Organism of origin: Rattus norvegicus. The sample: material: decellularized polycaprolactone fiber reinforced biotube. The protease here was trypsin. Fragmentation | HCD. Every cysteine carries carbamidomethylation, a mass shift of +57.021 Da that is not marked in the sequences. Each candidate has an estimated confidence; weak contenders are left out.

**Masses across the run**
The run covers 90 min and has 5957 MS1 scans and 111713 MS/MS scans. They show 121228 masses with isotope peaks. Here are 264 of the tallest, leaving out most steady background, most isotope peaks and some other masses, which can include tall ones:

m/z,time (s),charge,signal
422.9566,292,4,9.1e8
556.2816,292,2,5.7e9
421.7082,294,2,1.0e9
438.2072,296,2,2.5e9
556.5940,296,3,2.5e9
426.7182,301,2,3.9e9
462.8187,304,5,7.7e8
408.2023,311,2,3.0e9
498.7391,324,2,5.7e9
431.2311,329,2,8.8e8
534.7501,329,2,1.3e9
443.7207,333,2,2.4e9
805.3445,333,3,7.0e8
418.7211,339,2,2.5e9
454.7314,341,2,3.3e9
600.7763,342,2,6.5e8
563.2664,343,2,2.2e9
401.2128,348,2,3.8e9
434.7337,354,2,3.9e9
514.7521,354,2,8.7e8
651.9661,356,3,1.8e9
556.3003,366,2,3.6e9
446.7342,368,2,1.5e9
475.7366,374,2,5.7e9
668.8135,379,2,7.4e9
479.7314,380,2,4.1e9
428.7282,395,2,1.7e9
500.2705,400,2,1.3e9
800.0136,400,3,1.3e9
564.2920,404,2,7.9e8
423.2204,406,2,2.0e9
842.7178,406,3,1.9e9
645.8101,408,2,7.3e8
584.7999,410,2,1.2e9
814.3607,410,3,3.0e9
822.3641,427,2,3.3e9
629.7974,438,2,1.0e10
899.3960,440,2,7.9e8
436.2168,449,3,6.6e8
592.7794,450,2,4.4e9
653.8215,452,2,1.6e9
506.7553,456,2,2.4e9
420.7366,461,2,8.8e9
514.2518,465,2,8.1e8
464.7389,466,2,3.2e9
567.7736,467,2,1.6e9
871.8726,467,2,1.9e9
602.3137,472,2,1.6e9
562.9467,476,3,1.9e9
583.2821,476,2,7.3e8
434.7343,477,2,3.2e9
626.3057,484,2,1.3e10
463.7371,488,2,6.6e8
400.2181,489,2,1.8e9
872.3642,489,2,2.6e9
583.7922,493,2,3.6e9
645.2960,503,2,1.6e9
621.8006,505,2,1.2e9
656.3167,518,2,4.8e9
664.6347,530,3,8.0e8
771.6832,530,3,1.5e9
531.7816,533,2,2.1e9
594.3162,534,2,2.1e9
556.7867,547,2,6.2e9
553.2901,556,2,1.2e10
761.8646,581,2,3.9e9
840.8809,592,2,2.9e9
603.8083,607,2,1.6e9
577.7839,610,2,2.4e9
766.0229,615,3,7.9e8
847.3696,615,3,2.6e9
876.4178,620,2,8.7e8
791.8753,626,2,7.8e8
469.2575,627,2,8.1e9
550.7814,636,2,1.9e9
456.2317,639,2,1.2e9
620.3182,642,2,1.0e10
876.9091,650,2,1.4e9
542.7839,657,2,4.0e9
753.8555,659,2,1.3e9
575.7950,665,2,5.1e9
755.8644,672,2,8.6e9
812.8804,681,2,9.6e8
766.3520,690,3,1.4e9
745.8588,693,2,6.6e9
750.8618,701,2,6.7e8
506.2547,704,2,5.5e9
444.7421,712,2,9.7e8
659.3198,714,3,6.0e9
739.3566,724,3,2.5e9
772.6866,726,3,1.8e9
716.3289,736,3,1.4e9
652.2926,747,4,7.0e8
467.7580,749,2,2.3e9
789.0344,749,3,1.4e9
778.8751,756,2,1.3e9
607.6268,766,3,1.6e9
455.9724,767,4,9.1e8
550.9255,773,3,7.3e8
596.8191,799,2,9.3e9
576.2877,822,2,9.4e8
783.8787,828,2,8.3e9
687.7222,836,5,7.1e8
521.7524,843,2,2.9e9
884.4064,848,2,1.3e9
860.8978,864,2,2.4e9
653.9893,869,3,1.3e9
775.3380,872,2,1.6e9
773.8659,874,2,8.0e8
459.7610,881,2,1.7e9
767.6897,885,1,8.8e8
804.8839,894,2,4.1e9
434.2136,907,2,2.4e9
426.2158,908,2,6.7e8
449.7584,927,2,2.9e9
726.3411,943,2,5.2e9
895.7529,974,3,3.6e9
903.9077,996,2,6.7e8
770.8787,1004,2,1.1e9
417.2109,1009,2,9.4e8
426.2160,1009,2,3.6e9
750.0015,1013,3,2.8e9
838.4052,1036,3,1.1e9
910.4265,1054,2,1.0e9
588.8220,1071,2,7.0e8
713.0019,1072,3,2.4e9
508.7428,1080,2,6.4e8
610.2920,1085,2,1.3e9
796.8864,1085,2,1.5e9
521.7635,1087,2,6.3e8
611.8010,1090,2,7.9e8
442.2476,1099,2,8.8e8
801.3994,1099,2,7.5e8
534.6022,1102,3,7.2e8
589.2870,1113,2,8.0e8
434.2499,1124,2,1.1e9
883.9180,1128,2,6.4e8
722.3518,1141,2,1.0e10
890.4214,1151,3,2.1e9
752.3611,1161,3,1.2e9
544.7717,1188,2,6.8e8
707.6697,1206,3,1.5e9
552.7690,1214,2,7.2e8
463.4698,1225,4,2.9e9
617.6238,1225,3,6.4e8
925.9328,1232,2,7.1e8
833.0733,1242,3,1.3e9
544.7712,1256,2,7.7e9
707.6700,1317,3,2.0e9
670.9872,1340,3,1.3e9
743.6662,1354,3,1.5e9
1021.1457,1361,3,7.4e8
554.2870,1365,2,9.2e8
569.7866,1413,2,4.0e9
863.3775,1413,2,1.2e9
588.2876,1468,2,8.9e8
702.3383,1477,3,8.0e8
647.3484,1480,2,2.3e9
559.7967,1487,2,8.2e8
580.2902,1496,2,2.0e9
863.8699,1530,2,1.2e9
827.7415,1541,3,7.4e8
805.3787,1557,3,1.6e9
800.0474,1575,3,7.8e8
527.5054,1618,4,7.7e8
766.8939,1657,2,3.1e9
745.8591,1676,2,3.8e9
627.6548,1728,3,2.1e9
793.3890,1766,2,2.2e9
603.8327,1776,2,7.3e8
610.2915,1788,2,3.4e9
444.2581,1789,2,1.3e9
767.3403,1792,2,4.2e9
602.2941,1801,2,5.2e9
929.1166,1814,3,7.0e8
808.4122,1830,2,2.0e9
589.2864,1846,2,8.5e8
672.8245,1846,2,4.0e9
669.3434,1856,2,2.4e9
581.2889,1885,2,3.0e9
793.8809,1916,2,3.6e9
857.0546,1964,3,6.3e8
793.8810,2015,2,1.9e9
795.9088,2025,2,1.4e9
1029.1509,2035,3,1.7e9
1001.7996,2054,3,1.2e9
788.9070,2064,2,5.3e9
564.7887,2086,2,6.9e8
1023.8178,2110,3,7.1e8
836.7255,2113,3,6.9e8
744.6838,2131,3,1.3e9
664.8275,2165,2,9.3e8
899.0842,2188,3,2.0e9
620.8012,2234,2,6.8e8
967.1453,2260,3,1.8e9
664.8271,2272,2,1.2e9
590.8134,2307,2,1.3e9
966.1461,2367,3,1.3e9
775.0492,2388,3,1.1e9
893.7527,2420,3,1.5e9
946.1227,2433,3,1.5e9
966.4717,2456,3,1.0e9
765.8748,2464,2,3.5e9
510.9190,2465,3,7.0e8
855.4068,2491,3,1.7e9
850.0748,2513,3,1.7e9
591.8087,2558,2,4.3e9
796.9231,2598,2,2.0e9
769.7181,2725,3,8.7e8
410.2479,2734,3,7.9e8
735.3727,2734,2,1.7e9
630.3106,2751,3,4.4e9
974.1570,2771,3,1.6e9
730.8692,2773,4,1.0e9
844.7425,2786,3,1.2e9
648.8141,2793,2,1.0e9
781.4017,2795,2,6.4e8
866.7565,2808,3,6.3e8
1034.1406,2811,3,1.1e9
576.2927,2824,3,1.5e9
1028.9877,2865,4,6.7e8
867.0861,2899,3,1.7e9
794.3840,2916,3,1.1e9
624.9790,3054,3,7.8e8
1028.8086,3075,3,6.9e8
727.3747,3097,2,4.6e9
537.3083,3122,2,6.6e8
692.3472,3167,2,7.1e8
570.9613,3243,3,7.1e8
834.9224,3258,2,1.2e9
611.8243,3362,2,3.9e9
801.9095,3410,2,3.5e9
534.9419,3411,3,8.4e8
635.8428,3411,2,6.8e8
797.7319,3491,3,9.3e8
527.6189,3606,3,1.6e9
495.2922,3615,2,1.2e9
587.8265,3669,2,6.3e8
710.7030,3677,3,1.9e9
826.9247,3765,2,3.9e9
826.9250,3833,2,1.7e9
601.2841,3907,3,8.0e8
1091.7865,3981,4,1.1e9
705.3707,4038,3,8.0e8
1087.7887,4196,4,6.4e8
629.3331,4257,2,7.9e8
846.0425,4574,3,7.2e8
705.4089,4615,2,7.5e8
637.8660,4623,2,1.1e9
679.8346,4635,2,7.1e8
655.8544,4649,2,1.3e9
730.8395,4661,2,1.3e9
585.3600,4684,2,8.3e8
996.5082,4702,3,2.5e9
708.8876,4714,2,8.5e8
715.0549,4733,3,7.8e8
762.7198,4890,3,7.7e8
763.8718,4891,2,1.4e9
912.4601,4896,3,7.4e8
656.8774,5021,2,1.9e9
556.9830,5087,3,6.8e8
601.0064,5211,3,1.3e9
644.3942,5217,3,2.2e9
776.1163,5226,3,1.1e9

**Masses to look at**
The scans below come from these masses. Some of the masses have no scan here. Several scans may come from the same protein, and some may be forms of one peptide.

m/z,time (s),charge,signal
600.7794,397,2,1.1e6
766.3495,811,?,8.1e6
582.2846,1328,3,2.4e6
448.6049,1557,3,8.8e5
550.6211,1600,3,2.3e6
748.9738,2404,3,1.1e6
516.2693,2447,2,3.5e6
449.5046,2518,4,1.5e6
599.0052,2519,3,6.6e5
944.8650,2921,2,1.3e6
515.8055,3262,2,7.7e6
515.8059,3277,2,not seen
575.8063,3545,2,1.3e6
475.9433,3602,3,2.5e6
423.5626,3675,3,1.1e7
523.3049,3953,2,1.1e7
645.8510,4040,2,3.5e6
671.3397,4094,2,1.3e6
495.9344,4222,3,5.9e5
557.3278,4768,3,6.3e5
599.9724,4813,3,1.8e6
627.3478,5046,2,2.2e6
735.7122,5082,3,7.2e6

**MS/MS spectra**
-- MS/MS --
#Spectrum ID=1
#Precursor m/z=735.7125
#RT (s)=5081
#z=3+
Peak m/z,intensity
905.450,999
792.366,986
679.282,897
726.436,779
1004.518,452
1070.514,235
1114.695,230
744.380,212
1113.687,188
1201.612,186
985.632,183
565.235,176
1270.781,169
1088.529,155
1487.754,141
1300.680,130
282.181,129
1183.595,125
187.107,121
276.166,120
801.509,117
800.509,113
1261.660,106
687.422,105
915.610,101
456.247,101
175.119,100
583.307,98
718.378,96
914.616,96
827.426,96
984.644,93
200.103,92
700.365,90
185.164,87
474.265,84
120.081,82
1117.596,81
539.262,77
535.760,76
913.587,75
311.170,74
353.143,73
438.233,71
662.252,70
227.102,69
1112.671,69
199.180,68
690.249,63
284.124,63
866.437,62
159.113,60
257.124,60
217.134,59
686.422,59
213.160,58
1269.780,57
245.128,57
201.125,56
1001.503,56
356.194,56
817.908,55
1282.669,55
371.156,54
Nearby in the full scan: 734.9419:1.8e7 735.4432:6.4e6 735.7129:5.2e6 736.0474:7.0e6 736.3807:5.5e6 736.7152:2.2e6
Peaks accounted for:
y(7): 905.450
y(6): 792.366
y(5): 679.282
y(8): 1004.518
b(11)-H2O: 1070.514
y(13)++: 744.380
b(12): 1201.612
y(4): 565.235
b(11): 1088.529
y(13): 1487.754
b(13): 1300.680
b(3)-H2O: 282.181
b(12)-H2O: 1183.595
b(2): 187.107
y(2): 276.166
y(11): 1261.660
b(5)-H2O: 456.247
y(1): 175.119
int. PEGSLV: 583.307
b(7): 718.378
b(7)-H2O: 700.365
int. LV-CO: 185.164
imm F: 120.081
y(9): 1117.596
y(5)-NH3: 662.252
int. PE: 227.102
int. PEG: 284.124
y(15)++: 866.437
a(2): 159.113
int. PF-CO: 217.134
int. LV: 213.160
int. PF: 245.128
int. SL: 201.125
b(10): 1001.503
y(14)++: 817.908
b(13)-H2O: 1282.669
int. PEGS: 371.156
Assignment: VSLSSPFPEGSLVILNCETR (prob. 99%)
From: High affinity immunoglobulin gamma Fc receptor I (Fcgr1a, A0A0B4J2J0)

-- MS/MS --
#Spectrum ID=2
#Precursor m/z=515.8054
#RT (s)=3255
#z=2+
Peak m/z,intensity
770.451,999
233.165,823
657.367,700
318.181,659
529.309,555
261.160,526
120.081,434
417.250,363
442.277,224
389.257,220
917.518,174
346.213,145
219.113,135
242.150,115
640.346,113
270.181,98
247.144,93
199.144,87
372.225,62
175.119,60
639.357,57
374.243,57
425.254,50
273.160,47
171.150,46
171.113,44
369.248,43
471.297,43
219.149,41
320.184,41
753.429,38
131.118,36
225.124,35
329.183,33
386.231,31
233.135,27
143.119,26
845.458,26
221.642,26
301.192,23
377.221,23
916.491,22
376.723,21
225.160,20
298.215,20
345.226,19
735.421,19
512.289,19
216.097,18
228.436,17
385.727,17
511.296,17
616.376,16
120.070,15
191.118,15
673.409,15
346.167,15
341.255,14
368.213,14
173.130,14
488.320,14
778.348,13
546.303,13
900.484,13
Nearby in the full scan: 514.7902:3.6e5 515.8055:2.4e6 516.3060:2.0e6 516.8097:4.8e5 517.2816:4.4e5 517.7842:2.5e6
Peaks accounted for:
y(7): 770.451
a(2): 233.165
y(6): 657.367
y(5): 529.309
b(2): 261.160
imm F: 120.081
y(4): 442.277
y(8): 917.518
int. LQ: 242.150
y(6)-NH3: 640.346
y(1): 175.119
y(6)-H2O: 639.357
b(3): 374.243
y(4)-NH3: 425.254
int. GL: 171.113
y(6)-H2O++: 320.184
y(7)-NH3: 753.429
y(6)++: 329.183
int. GL-CO: 143.119
y(4)++: 221.642
y(7)-H2O++: 376.723
y(3): 345.226
int. QS: 216.097
y(7)++: 385.727
y(5)-H2O: 511.296
Assignment: LFLQSPGLR (prob. 99%)
From: High affinity immunoglobulin gamma Fc receptor I (Fcgr1a, A0A0B4J2J0)

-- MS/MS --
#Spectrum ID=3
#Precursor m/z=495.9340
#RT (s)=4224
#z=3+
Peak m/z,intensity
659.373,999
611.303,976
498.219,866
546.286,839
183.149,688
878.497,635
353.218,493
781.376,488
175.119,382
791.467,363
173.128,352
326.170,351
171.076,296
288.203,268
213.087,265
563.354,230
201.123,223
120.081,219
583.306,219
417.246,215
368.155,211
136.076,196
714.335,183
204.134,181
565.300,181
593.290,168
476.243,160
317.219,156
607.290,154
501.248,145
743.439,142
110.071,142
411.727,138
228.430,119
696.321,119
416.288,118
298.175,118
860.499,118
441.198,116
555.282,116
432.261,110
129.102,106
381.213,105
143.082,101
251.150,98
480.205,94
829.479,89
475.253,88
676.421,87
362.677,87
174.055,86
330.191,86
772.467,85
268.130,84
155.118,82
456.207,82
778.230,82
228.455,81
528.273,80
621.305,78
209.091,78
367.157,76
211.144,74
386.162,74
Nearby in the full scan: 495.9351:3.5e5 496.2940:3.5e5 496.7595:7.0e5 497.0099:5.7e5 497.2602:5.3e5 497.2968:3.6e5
Peaks accounted for:
y(5): 659.373
y(4): 546.286
y(1): 175.119
y(2): 288.203
y(3): 417.246
b(3)-H2O: 368.155
b(7): 714.335
y(7): 829.479
y(5)++: 330.191
y(4)-H2O: 528.273
Assignment: EQQLSAGIIEELR (prob. 99%)
From: Sushi repeat-containing protein SRPX2 (Srpx2, B5DF94)

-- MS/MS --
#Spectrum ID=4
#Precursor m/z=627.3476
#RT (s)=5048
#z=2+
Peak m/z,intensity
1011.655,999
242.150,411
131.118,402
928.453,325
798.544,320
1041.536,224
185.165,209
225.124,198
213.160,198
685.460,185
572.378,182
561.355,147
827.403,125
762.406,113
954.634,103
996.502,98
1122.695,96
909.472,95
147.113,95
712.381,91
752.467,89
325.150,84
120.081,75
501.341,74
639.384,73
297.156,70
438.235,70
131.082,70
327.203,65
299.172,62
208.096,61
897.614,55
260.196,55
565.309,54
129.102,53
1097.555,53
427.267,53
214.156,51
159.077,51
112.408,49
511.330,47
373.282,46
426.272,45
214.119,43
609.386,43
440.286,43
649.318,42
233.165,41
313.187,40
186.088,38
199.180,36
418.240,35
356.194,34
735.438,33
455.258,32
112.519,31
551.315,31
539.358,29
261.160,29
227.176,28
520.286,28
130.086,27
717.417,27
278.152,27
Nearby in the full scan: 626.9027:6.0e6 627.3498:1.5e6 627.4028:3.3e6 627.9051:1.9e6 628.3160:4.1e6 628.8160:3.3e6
Peaks accounted for:
y(8): 928.453
y(9): 1041.536
a(2): 185.165
b(2): 213.160
y(7): 827.403
y(6): 712.381
imm F: 120.081
y(5): 565.309
y(4): 418.240
Assignment: VLITDFFGSVR (prob. 99%)
From: GPI-anchor transamidase (Pigk, A6HWM4)
Apparently also in the isolation window: LQGGVLLAQILK [z=2] - y(1) 147.113, b(2) 242.150, y(2) 260.196, b(3) 299.172, b(4) 356.194, y(3) 373.282, b(5) 455.258, y(4) 501.341, y(5) 572.378, y(6) 685.460, b(8) 752.467, y(7) 798.544, y(8) 897.614, y(9) 954.634, y(10) 1011.655

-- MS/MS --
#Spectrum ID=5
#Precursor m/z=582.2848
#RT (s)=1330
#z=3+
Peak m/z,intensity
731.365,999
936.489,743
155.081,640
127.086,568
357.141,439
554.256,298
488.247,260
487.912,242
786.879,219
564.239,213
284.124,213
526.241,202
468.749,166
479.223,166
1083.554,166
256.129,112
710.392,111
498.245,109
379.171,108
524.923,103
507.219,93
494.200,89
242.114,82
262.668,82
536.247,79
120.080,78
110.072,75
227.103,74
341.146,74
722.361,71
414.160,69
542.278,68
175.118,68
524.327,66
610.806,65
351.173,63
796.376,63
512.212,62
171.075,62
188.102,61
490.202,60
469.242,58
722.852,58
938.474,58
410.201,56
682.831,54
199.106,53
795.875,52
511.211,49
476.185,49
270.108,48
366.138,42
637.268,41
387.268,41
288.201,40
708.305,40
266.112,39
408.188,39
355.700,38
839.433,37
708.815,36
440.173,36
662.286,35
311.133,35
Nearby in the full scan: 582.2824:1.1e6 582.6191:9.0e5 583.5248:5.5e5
Peaks accounted for:
y(13)++: 731.365
y(8): 936.489
b(2): 155.081
a(2): 127.086
y(13)+++ M+1: 488.247
y(13)+++: 487.912
y(14)-H2O++: 786.879
b(3): 284.124
int. PGSHF: 526.241
y(8)++: 468.749
y(9): 1083.554
a(3): 256.129
y(6): 710.392
int. PGSH: 379.171
b(6)-H2O: 507.219
int. PGS: 242.114
y(4)++: 262.668
imm F: 120.080
imm H: 110.072
int. PE: 227.103
y(13)-H2O++: 722.361
y(9)++: 542.278
y(1): 175.118
y(4): 524.327
y(10)++: 610.806
y(14)++ M+1: 796.376
y(13)-NH3++: 722.852
y(12)++: 682.831
int. PE-CO: 199.106
y(14)++: 795.875
y(3): 387.268
y(2): 288.201
b(3)-H2O: 266.112
y(6)++: 355.700
y(7): 839.433
b(7): 662.286
Assignment: GPEPGSHFPEGEHVIR (prob. 99%)
From: Sushi repeat-containing protein SRPX2 (Srpx2, B5DF94)

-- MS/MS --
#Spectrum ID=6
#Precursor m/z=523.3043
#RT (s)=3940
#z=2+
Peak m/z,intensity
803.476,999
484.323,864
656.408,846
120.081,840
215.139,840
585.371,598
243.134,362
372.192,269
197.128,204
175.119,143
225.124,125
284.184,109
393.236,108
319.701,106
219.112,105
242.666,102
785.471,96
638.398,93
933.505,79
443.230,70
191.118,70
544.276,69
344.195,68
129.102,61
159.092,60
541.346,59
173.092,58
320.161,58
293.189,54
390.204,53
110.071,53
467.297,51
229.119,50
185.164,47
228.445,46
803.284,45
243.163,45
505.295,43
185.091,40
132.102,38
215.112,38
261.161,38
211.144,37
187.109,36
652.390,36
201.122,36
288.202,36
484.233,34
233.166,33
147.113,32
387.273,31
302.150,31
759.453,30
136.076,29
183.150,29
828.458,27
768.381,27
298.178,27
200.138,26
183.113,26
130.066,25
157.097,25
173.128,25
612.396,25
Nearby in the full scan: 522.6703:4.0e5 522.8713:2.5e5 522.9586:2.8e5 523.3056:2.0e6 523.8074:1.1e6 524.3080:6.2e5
Peaks accounted for:
y(7): 803.476
y(4): 484.323
y(6): 656.408
imm F: 120.081
a(2): 215.139
y(5): 585.371
b(2): 243.134
b(3)-H2O: 372.192
int. PV: 197.128
y(1): 175.119
b(2)-H2O: 225.124
y(5)-H2O++: 284.184
y(7)-H2O++: 393.236
y(6)-H2O++: 319.701
int. FA: 219.112
y(4)++: 242.666
y(7)-H2O: 785.471
y(6)-H2O: 638.398
b(4)-H2O: 443.230
int. FA-CO: 191.118
b(5)-H2O: 544.276
int. AT: 173.092
int. FAT: 320.161
y(5)++: 293.189
b(3): 390.204
y(4)-NH3: 467.297
int. LF: 261.161
y(2): 288.202
int. LF-CO: 233.166
y(3): 387.273
int. FAT-H2O: 302.150
int. TPV: 298.178
Assignment: ELFATPVLR (prob. 99%)
From: High affinity immunoglobulin gamma Fc receptor I (Fcgr1a, A0A0B4J2J0)

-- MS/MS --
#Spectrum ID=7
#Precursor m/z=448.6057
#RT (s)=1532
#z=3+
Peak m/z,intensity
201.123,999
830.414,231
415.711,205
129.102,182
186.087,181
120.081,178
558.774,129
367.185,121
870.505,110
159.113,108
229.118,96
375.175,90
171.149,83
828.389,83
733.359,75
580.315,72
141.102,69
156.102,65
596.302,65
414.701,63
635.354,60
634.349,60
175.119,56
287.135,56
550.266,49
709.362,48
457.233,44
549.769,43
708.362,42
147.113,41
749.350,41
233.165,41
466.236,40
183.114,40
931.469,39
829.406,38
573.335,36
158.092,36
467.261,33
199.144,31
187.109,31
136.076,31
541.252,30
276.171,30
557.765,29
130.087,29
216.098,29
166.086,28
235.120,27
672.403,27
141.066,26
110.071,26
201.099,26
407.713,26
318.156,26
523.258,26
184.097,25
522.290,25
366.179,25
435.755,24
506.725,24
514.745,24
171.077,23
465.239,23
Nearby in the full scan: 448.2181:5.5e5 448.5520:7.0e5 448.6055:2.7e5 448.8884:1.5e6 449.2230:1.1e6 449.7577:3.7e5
Peaks accounted for:
y(2)-NH3: 201.123
y(1)-H2O: 129.102
imm F: 120.081
y(8): 870.505
a(2): 171.149
y(1): 147.113
y(5): 573.335
b(2): 199.144
y(1)-NH3: 130.087
b(6): 672.403
y(8)++: 435.755
Assignment: VVFKPTVVQQAK (prob. 90%)
From: Inter-alpha-trypsin inhibitor heavy chain 5 (Itih5, M0RAR2)

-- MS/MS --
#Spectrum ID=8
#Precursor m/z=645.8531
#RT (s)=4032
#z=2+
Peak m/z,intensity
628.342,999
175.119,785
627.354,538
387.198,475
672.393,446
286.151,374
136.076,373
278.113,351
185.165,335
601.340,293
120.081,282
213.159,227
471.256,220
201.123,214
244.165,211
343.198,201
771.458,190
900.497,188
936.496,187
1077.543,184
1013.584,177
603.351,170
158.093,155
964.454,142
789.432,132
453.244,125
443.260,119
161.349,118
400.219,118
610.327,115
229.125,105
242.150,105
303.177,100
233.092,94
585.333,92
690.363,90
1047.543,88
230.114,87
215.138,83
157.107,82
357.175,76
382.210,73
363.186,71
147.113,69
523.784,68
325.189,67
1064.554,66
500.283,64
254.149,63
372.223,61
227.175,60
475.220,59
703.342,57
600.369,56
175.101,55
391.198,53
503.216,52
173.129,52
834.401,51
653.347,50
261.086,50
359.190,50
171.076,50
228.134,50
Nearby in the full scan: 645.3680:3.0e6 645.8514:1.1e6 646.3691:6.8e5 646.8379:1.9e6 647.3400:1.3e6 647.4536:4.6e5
Peaks accounted for:
y(6): 672.393
imm Y: 136.076
b(2): 278.113
y(7): 771.458
y(8): 900.497
y(9): 1013.584
y(3): 363.186
y(1): 147.113
b(3): 391.198
b(4)-NH3: 503.216
b(2)-NH3: 261.086
Assignment: YNLEVPLVSEK (prob. 99%)
From: High affinity immunoglobulin gamma Fc receptor I (Fcgr1a, A0A0B4J2J0)
Apparently also in the isolation window: DLQFVEVTDVK [z=2] - b(3) 357.175, y(6) 690.363, y(7) 789.432, y(8) 936.496, y(9) 1064.554

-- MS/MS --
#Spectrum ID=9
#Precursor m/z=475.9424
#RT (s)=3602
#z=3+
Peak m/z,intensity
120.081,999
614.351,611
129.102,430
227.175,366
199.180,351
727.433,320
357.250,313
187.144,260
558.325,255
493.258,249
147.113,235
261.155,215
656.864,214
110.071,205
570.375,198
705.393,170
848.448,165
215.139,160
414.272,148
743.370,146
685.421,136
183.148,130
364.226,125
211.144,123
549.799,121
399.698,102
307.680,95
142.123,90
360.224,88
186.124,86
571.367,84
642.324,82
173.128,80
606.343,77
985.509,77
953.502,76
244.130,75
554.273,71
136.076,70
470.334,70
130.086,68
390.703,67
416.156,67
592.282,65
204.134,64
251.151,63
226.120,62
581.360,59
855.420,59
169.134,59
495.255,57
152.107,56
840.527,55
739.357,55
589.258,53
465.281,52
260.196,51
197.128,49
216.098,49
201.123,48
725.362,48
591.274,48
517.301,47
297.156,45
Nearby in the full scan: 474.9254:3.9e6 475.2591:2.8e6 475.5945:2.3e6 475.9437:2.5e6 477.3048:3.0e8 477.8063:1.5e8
Peaks accounted for:
y(1)-H2O: 129.102
a(2): 187.144
y(8)++: 493.258
y(1): 147.113
y(2): 261.155
y(11)++: 656.864
imm H: 110.071
y(7): 848.448
b(2): 215.139
y(9)++: 549.799
y(3): 360.224
y(10)++: 606.343
y(8): 985.509
b(8): 953.502
y(2)-NH3: 244.130
imm Y: 136.076
y(1)-NH3: 130.086
int. HYD: 416.156
int. TLLH: 465.281
b(2)-H2O: 197.128
Assignment: LTLLHYDPIVNK (prob. 99%)
From: Large ribosomal subunit protein bL33m (Mrpl33, A6HA41)

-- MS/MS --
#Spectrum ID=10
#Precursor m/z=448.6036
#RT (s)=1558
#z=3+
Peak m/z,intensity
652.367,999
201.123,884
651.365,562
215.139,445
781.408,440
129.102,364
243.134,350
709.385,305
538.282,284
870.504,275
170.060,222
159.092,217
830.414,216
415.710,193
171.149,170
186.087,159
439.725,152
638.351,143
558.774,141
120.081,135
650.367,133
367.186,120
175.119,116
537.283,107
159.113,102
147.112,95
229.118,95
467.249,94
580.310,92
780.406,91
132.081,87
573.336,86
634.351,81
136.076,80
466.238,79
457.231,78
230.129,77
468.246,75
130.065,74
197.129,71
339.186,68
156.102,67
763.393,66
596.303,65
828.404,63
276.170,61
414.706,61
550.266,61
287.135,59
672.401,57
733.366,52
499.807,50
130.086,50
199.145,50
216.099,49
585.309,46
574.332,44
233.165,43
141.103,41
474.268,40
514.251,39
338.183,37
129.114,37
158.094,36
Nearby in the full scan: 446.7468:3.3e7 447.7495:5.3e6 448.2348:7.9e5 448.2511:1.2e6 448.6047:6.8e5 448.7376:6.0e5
The same precursor as scan 7 and at about the same time. Shared peaks include that scan's b(2), y(1), y(5) and y(8).
Peaks accounted for:
y(2)-NH3: 201.123
y(1)-H2O: 129.102
y(8): 870.504
a(2): 171.149
imm F: 120.081
y(1): 147.112
y(5): 573.336
b(9)++: 499.807
y(1)-NH3: 130.086
b(2): 199.145
y(4): 474.268
Assignment: VVFKPTVVQQAK (prob. 90%)
From: Inter-alpha-trypsin inhibitor heavy chain 5 (Itih5, M0RAR2)

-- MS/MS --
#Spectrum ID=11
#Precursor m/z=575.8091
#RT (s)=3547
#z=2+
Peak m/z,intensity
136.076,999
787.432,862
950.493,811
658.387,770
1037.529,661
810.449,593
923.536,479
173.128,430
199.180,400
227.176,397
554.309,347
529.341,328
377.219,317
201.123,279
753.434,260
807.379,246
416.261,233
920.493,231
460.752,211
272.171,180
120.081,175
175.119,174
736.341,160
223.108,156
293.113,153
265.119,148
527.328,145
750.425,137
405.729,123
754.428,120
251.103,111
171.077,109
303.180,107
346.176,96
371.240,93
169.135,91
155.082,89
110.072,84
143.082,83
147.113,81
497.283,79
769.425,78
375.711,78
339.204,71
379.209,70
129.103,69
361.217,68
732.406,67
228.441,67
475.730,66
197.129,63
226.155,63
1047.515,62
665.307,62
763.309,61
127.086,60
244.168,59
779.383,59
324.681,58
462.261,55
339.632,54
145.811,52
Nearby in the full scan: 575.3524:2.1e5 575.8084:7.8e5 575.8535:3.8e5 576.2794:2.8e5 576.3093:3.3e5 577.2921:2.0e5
Peaks accounted for:
imm Y: 136.076
y(6): 787.432
y(7): 950.493
y(5): 658.387
y(8): 1037.529
a(2): 173.128
int. LL-CO: 199.180
int. LL: 227.176
y(4): 529.341
b(2): 201.123
y(3): 416.261
y(1): 175.119
int. SY-CO: 223.108
int. YE: 293.113
int. YE-CO: 265.119
int. SY: 251.103
y(2): 303.180
b(3)-H2O: 346.176
y(6)-H2O: 769.425
Assignment: LSYEELLQR (prob. 99%)
From: Inter-alpha-trypsin inhibitor heavy chain 5 (Itih5, M0RAR2)

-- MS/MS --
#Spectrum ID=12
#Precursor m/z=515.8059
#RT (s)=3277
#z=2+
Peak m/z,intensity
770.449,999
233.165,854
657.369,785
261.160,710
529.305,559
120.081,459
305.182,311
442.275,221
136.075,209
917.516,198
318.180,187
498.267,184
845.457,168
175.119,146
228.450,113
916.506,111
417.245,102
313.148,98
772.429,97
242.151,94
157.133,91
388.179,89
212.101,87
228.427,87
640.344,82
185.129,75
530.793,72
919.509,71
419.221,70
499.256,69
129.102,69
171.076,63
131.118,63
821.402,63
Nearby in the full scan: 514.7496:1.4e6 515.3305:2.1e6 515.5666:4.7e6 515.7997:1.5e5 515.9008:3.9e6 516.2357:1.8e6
Same precursor as scan 2 and at about the same time. The peaks in common include that scan's b(2), y(1), y(4), y(5), y(6), y(7) and y(8).
Peaks accounted for:
y(7): 770.449
a(2): 233.165
y(6): 657.369
b(2): 261.160
y(5): 529.305
imm F: 120.081
y(4): 442.275
y(8): 917.516
y(1): 175.119
int. QSP: 313.148
int. LQ: 242.151
y(6)-NH3: 640.344
Assignment: LFLQSPGLR (prob. 99%)
From: High affinity immunoglobulin gamma Fc receptor I (Fcgr1a, A0A0B4J2J0)

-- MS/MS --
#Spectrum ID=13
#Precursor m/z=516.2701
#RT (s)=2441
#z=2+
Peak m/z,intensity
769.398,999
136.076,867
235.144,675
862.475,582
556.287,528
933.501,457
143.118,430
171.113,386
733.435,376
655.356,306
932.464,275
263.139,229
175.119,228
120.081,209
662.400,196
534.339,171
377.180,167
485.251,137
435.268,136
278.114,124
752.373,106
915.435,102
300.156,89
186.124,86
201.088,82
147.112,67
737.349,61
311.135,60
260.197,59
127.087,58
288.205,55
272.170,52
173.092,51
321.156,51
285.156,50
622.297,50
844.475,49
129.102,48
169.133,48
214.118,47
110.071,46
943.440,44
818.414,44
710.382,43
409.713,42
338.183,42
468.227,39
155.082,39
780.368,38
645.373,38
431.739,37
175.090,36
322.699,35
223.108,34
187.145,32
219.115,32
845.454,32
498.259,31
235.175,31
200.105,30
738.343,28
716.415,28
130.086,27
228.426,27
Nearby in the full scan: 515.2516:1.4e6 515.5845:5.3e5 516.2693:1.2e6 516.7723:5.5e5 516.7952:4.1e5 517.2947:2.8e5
Peaks accounted for:
y(6): 769.398
imm Y: 136.076
a(2): 235.144
y(4): 556.287
y(5): 655.356
y(7): 932.464
b(2): 263.139
y(1): 175.119
imm F: 120.081
b(3): 377.180
y(3): 485.251
int. YN: 278.114
y(6)-NH3: 752.373
y(7)-NH3: 915.435
int. NV-CO: 186.124
y(2)-NH3: 321.156
int. NVA: 285.156
int. NV: 214.118
y(2): 338.183
y(3)-NH3: 468.227
int. AF: 219.115
Assignment: VYNVAFYR (prob. 99%)
From: High affinity immunoglobulin gamma Fc receptor I (Fcgr1a, A0A0B4J2J0)
Apparently also in the isolation window: VAEAQVFLR [z=2] - b(2) 171.113, y(2) 288.205, b(3) 300.156, y(4) 534.339, y(5) 662.400, y(6) 733.435, y(7) 862.475

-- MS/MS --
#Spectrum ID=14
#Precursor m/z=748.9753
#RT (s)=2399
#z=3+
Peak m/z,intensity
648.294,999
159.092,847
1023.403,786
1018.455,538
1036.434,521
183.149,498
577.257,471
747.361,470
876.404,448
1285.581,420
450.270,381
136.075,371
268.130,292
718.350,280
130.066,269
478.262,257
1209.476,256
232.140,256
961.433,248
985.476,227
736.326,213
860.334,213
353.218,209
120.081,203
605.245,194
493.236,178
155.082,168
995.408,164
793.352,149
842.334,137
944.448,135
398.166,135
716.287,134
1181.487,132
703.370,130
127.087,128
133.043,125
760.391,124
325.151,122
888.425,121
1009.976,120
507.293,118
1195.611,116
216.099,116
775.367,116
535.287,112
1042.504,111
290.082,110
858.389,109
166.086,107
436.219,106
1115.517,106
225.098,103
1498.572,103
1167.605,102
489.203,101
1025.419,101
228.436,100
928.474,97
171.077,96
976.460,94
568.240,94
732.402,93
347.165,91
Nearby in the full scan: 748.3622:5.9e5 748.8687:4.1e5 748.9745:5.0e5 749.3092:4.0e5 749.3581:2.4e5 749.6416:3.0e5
Peaks accounted for:
y(6): 648.294
imm W: 159.092
b(9): 1023.403
y(9): 1036.434
y(5): 577.257
y(7): 747.361
y(8): 876.404
imm Y: 136.075
b(10): 1209.476
y(2): 232.140
b(8): 860.334
b(10)++: 605.245
a(9): 995.408
b(8)-H2O: 842.334
b(6): 716.287
a(10): 1181.487
imm C(cam): 133.043
int. CE: 290.082
y(8)-H2O: 858.389
b(12): 1498.572
y(3): 347.165
Assignment: AEREDDGSYWCEVATEDGR (prob. 99%)
From: High affinity immunoglobulin gamma Fc receptor I (Fcgr1a, A0A0B4J2J0)

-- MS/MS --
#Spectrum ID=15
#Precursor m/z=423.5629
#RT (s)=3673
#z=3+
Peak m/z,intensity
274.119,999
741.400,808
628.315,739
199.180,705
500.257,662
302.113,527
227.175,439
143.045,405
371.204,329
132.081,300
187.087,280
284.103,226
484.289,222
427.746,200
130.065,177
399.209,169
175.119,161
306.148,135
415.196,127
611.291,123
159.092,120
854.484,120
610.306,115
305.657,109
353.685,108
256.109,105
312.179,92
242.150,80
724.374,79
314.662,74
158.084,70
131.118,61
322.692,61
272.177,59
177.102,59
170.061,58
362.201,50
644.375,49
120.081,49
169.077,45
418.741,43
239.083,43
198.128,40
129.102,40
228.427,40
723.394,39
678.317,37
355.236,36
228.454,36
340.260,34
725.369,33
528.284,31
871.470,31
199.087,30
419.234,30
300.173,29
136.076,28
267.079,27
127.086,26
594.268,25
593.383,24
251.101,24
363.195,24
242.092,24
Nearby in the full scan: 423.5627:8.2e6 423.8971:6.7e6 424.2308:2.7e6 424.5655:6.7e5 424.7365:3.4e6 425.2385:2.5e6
Peaks accounted for:
a(2): 274.119
y(6): 741.400
y(5): 628.315
int. LL-CO: 199.180
y(4): 500.257
b(2): 302.113
int. LL: 227.175
y(6)++: 371.204
b(2)-H2O: 284.103
y(8)++: 484.289
y(7)++: 427.746
y(3): 399.209
y(1): 175.119
y(5)-NH3++: 306.148
b(3): 415.196
y(5)-NH3: 611.291
imm W: 159.092
y(7): 854.484
y(5)-H2O: 610.306
y(5)-H2O++: 305.657
y(2): 312.179
int. LQ: 242.150
y(6)-NH3: 724.374
y(5)++: 314.662
int. WL-CO: 272.177
y(6)-H2O++: 362.201
y(7)-H2O++: 418.741
y(6)-H2O: 723.394
int. LLQ: 355.236
int. LLL: 340.260
b(4): 528.284
y(7)-NH3++: 419.234
int. WL: 300.173
Assignment: DWLLLQTSHR (prob. 99%)
From: High affinity immunoglobulin gamma Fc receptor I (Fcgr1a, A0A0B4J2J0)

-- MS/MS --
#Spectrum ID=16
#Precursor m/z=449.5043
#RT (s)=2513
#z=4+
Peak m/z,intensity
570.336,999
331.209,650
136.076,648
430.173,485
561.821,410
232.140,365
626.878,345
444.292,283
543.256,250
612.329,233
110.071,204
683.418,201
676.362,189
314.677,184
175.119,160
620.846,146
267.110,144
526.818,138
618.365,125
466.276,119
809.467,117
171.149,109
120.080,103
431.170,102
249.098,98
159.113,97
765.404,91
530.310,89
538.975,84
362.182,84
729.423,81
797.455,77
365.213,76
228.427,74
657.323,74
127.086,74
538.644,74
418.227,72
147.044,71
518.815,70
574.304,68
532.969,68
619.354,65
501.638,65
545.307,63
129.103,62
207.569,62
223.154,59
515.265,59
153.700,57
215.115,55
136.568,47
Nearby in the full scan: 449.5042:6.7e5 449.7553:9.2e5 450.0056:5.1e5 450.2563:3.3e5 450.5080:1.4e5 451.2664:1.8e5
Peaks accounted for:
y(10)++: 570.336
y(3): 331.209
imm Y: 136.076
b(3): 430.173
y(10)-NH3++: 561.821
y(2): 232.140
y(11)++: 626.878
y(4): 444.292
b(4): 543.256
b(10)++: 612.329
imm H: 110.071
y(12)++: 683.418
b(11)++: 676.362
y(1): 175.119
int. EH: 267.110
y(9)++: 526.818
y(11)-NH3++: 618.365
int. EH-H2O: 249.098
y(7): 797.455
y(13)+++: 501.638
y(2)-NH3: 215.115
Assignment: YEHIISVRPQQLVGR (prob. 99%)
From: Inter-alpha-trypsin inhibitor heavy chain 5 (Itih5, M0RAR2)

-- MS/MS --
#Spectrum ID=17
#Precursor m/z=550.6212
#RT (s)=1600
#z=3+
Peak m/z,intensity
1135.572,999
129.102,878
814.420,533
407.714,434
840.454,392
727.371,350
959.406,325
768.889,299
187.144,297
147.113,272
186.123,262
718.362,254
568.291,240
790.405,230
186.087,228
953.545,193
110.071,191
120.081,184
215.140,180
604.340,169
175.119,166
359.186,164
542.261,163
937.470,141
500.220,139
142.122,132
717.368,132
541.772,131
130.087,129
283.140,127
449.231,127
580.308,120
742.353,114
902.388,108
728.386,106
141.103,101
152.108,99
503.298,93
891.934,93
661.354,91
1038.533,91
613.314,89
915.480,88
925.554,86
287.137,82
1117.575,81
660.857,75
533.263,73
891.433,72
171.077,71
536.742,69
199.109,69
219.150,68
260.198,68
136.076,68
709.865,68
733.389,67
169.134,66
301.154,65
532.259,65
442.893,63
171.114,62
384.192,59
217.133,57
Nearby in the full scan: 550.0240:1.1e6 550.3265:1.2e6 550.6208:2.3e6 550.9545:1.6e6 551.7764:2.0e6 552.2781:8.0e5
Peaks accounted for:
y(10): 1135.572
y(14)++: 768.889
a(2): 187.144
y(3)-H2O++: 186.123
y(13)++: 718.362
y(10)++: 568.291
y(7): 790.405
imm F: 120.081
b(2): 215.140
y(5): 604.340
y(1): 175.119
y(8): 937.470
y(4): 503.298
y(12)++ M+1: 661.354
y(9): 1038.533
y(10)-H2O: 1117.575
y(12)++: 660.857
y(6): 733.389
Assignment: LTDGKPTFGETNTLR (prob. 99%)
From: Inter-alpha-trypsin inhibitor heavy chain 5 (Itih5, M0RAR2)

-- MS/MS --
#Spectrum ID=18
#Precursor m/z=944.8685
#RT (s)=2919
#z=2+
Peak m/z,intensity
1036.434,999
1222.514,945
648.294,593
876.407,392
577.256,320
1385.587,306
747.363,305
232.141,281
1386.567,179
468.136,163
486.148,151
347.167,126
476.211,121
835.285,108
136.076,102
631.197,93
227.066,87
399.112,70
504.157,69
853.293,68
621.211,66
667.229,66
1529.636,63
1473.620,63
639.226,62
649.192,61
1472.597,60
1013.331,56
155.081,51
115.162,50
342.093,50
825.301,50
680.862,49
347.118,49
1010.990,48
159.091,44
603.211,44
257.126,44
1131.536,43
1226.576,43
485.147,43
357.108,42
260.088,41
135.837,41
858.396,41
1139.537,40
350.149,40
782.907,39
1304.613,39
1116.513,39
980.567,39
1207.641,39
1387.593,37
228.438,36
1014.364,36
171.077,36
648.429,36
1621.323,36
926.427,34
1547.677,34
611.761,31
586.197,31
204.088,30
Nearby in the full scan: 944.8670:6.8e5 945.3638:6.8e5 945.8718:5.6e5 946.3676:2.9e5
Relative to scan 14, the neutral mass is about 356.18 Da lighter. Shared peaks include scan 14's y(2), y(3), y(5), y(6), y(7), y(8) and y(9). Shifted by that mass: that scan's b(8) to 504.157 (b(5) here), b(9) to 667.229 (b(6) here), b(10) to 853.293 (b(7) here).
Peaks accounted for:
y(9): 1036.434
y(10): 1222.514
y(6): 648.294
y(8): 876.407
y(5): 577.256
y(11): 1385.587
y(7): 747.363
y(2): 232.141
b(5)-H2O: 486.148
y(3): 347.167
y(4): 476.211
b(7)-H2O: 835.285
imm Y: 136.076
b(2)-H2O: 227.066
b(4)-H2O: 399.112
b(5): 504.157
b(7): 853.293
b(6): 667.229
y(13): 1529.636
a(6): 639.226
y(12): 1472.597
b(8): 1013.331
b(3)-H2O: 342.093
a(7): 825.301
int. WC: 347.118
imm W: 159.091
int. DGS: 260.088
y(8)-H2O: 858.396
int. YW: 350.149
y(10)++: 611.761
Assignment: EDDGSYWCEVATEDGR (prob. 99%)
From: High affinity immunoglobulin gamma Fc receptor I (Fcgr1a, A0A0B4J2J0)

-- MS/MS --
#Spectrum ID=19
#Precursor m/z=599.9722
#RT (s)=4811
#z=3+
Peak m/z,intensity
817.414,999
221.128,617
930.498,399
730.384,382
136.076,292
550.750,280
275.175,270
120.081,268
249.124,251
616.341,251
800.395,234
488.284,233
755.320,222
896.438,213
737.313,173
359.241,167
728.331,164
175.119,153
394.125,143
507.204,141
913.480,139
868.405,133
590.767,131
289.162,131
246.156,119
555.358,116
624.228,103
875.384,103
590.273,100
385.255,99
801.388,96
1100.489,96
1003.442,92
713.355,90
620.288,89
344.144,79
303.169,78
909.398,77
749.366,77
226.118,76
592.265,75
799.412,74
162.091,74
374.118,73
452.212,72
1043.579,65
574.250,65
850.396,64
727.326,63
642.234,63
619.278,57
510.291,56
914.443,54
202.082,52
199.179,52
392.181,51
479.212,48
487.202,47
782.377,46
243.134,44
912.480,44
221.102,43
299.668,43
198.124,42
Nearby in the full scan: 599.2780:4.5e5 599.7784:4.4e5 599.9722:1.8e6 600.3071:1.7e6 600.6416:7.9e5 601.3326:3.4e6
Peaks accounted for:
y(7): 817.414
a(2): 221.128
y(8): 930.498
y(6): 730.384
imm Y: 136.076
imm F: 120.081
b(2): 249.124
y(5): 616.341
y(7)-NH3: 800.395
y(4): 488.284
b(6): 755.320
b(6)-H2O: 737.313
y(3): 359.241
y(1): 175.119
int. DDY: 394.125
y(8)-NH3: 913.480
b(7): 868.405
y(2): 246.156
y(6)-NH3: 713.355
int. IDD: 344.144
b(5): 592.265
y(7)-H2O: 799.412
y(9): 1043.579
b(5)-H2O: 574.250
b(7)-H2O: 850.396
a(6): 727.326
int. SN: 202.082
int. DYL: 392.181
int. EL: 243.134
y(8)-H2O: 912.480
y(5)-H2O++: 299.668
Assignment: TFIDDYLLSNQELAR (prob. 99%)
From: Sushi repeat-containing protein SRPX2 (Srpx2, B5DF94)

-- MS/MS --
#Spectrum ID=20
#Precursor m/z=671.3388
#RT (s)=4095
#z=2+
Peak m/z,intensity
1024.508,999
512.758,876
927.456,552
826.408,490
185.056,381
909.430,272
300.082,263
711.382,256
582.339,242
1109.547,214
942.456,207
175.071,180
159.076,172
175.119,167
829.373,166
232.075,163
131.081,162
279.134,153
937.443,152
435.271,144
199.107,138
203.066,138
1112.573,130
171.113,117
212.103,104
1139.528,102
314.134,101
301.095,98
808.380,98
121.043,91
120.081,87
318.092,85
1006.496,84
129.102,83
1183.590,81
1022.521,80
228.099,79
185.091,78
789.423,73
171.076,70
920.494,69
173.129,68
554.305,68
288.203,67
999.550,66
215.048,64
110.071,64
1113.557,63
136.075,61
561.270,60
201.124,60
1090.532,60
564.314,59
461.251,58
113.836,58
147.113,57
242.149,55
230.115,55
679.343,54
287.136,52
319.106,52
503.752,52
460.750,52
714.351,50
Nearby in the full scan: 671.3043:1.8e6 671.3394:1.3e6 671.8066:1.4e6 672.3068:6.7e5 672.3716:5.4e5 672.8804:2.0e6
Peaks accounted for:
y(7): 942.456
b(2): 159.076
y(6): 829.373
a(2): 131.081
y(9): 1112.573
b(3)-H2O: 212.103
imm F: 120.081
y(1)-H2O: 129.102
y(10): 1183.590
imm Y: 136.075
y(1): 147.113
b(3): 230.115
b(4): 287.136
y(5): 714.351
Assignment: SAAGLLDQFYEK (prob. 90%)
From: Sushi repeat-containing protein SRPX2 (Srpx2, B5DF94)

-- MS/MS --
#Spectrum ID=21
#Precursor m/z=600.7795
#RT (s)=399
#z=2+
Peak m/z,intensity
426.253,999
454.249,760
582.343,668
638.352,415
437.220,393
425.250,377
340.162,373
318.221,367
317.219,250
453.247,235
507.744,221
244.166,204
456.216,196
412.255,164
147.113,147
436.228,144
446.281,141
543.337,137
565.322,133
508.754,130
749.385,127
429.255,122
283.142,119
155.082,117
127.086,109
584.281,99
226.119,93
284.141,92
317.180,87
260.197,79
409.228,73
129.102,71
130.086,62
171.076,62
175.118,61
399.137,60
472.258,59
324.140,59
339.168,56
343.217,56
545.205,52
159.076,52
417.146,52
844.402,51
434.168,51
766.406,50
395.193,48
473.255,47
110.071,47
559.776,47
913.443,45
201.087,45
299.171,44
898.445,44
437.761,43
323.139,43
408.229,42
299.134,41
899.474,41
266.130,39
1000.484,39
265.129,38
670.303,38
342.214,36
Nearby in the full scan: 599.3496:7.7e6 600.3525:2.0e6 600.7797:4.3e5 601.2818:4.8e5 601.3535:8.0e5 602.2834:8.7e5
Peaks accounted for:
y(6): 638.352
y(2): 244.166
y(4): 412.255
y(1): 147.113
y(7)-NH3: 749.385
y(1)-H2O: 129.102
y(1)-NH3: 130.086
b(5)-H2O: 545.205
b(4)-H2O: 417.146
y(7): 766.406
y(8): 913.443
b(2): 201.087
y(9): 1000.484
Assignment: EASM[Oxidation]QPEPAPK (prob. 99%)
From: Inter-alpha-trypsin inhibitor heavy chain 5 (Itih5, M0RAR2)

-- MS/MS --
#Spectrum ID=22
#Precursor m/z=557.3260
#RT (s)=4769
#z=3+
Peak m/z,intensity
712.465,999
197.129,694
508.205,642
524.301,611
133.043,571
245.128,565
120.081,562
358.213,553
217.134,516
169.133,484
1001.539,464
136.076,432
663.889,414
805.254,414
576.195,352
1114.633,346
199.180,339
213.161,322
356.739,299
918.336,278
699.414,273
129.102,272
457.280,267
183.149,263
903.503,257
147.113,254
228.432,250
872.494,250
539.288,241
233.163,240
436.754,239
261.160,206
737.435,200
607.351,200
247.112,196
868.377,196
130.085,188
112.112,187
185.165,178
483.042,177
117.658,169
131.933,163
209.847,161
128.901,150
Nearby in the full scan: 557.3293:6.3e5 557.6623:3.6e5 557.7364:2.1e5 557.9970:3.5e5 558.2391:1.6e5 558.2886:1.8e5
Peaks accounted for:
y(6): 712.465
b(2): 197.129
y(13)+++: 524.301
imm C(cam): 133.043
imm F: 120.081
int. PFL: 358.213
a(2): 169.133
y(8): 1001.539
y(11)++: 663.889
y(9): 1114.633
y(6)++: 356.739
y(1)-H2O: 129.102
b(4): 457.280
y(1): 147.113
y(7): 872.494
y(7)++: 436.754
y(12)++: 737.435
y(10)++: 607.351
y(1)-NH3: 130.085
Assignment: VPFLVLECPNLKLK (prob. 99%)
From: Oligosaccharyltransferase complex subunit OSTC (Ostc, B0K025)

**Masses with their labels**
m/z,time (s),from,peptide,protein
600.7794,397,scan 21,EASM[Oxidation]QPEPAPK,Itih5
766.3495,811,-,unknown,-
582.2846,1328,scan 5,GPEPGSHFPEGEHVIR,Srpx2
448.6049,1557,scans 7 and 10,VVFKPTVVQQAK,Itih5
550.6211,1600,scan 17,LTDGKPTFGETNTLR,Itih5
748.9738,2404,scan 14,AEREDDGSYWCEVATEDGR,Fcgr1a
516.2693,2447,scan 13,VYNVAFYR,Fcgr1a
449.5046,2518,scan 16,YEHIISVRPQQLVGR,Itih5
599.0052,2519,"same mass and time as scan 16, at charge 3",YEHIISVRPQQLVGR,Itih5
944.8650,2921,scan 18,EDDGSYWCEVATEDGR,Fcgr1a
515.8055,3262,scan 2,LFLQSPGLR,Fcgr1a
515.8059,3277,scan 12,LFLQSPGLR,Fcgr1a
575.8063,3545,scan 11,LSYEELLQR,Itih5
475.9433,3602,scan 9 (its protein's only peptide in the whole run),LTLLHYDPIVNK,Mrpl33 (rests on one peptide)
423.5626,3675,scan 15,DWLLLQTSHR,Fcgr1a
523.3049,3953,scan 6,ELFATPVLR,Fcgr1a
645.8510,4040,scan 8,YNLEVPLVSEK,Fcgr1a
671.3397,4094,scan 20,SAAGLLDQFYEK,Srpx2
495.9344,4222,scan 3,EQQLSAGIIEELR,Srpx2
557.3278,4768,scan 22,VPFLVLECPNLKLK,Ostc
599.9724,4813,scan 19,TFIDDYLLSNQELAR,Srpx2
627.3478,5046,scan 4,VLITDFFGSVR,Pigk
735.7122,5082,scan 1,VSLSSPFPEGSLVILNCETR,Fcgr1a

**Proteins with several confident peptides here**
- Scans 1, 2, 6, 8, 12, 13, 14, 15 and 18: 8 peptides of High affinity immunoglobulin gamma Fc receptor I (Fcgr1a, A0A0B4J2J0). These scans cover residues 103-112, 132-139, 186-223, 249-267 and 319-329 of its 353 residues.
- Scans 3, 5, 19 and 20: 4 peptides of Sushi repeat-containing protein SRPX2 (Srpx2, B5DF94). These scans cover residues 226-241, 331-342, 395-407 and 443-457 of its 466 residues.
- Scans 7, 10, 11, 16, 17 and 21: 5 peptides of Inter-alpha-trypsin inhibitor heavy chain 5 (Itih5, M0RAR2). These scans cover residues 201-209, 214-228, 281-292, 448-462 and 698-708 of its 997 residues.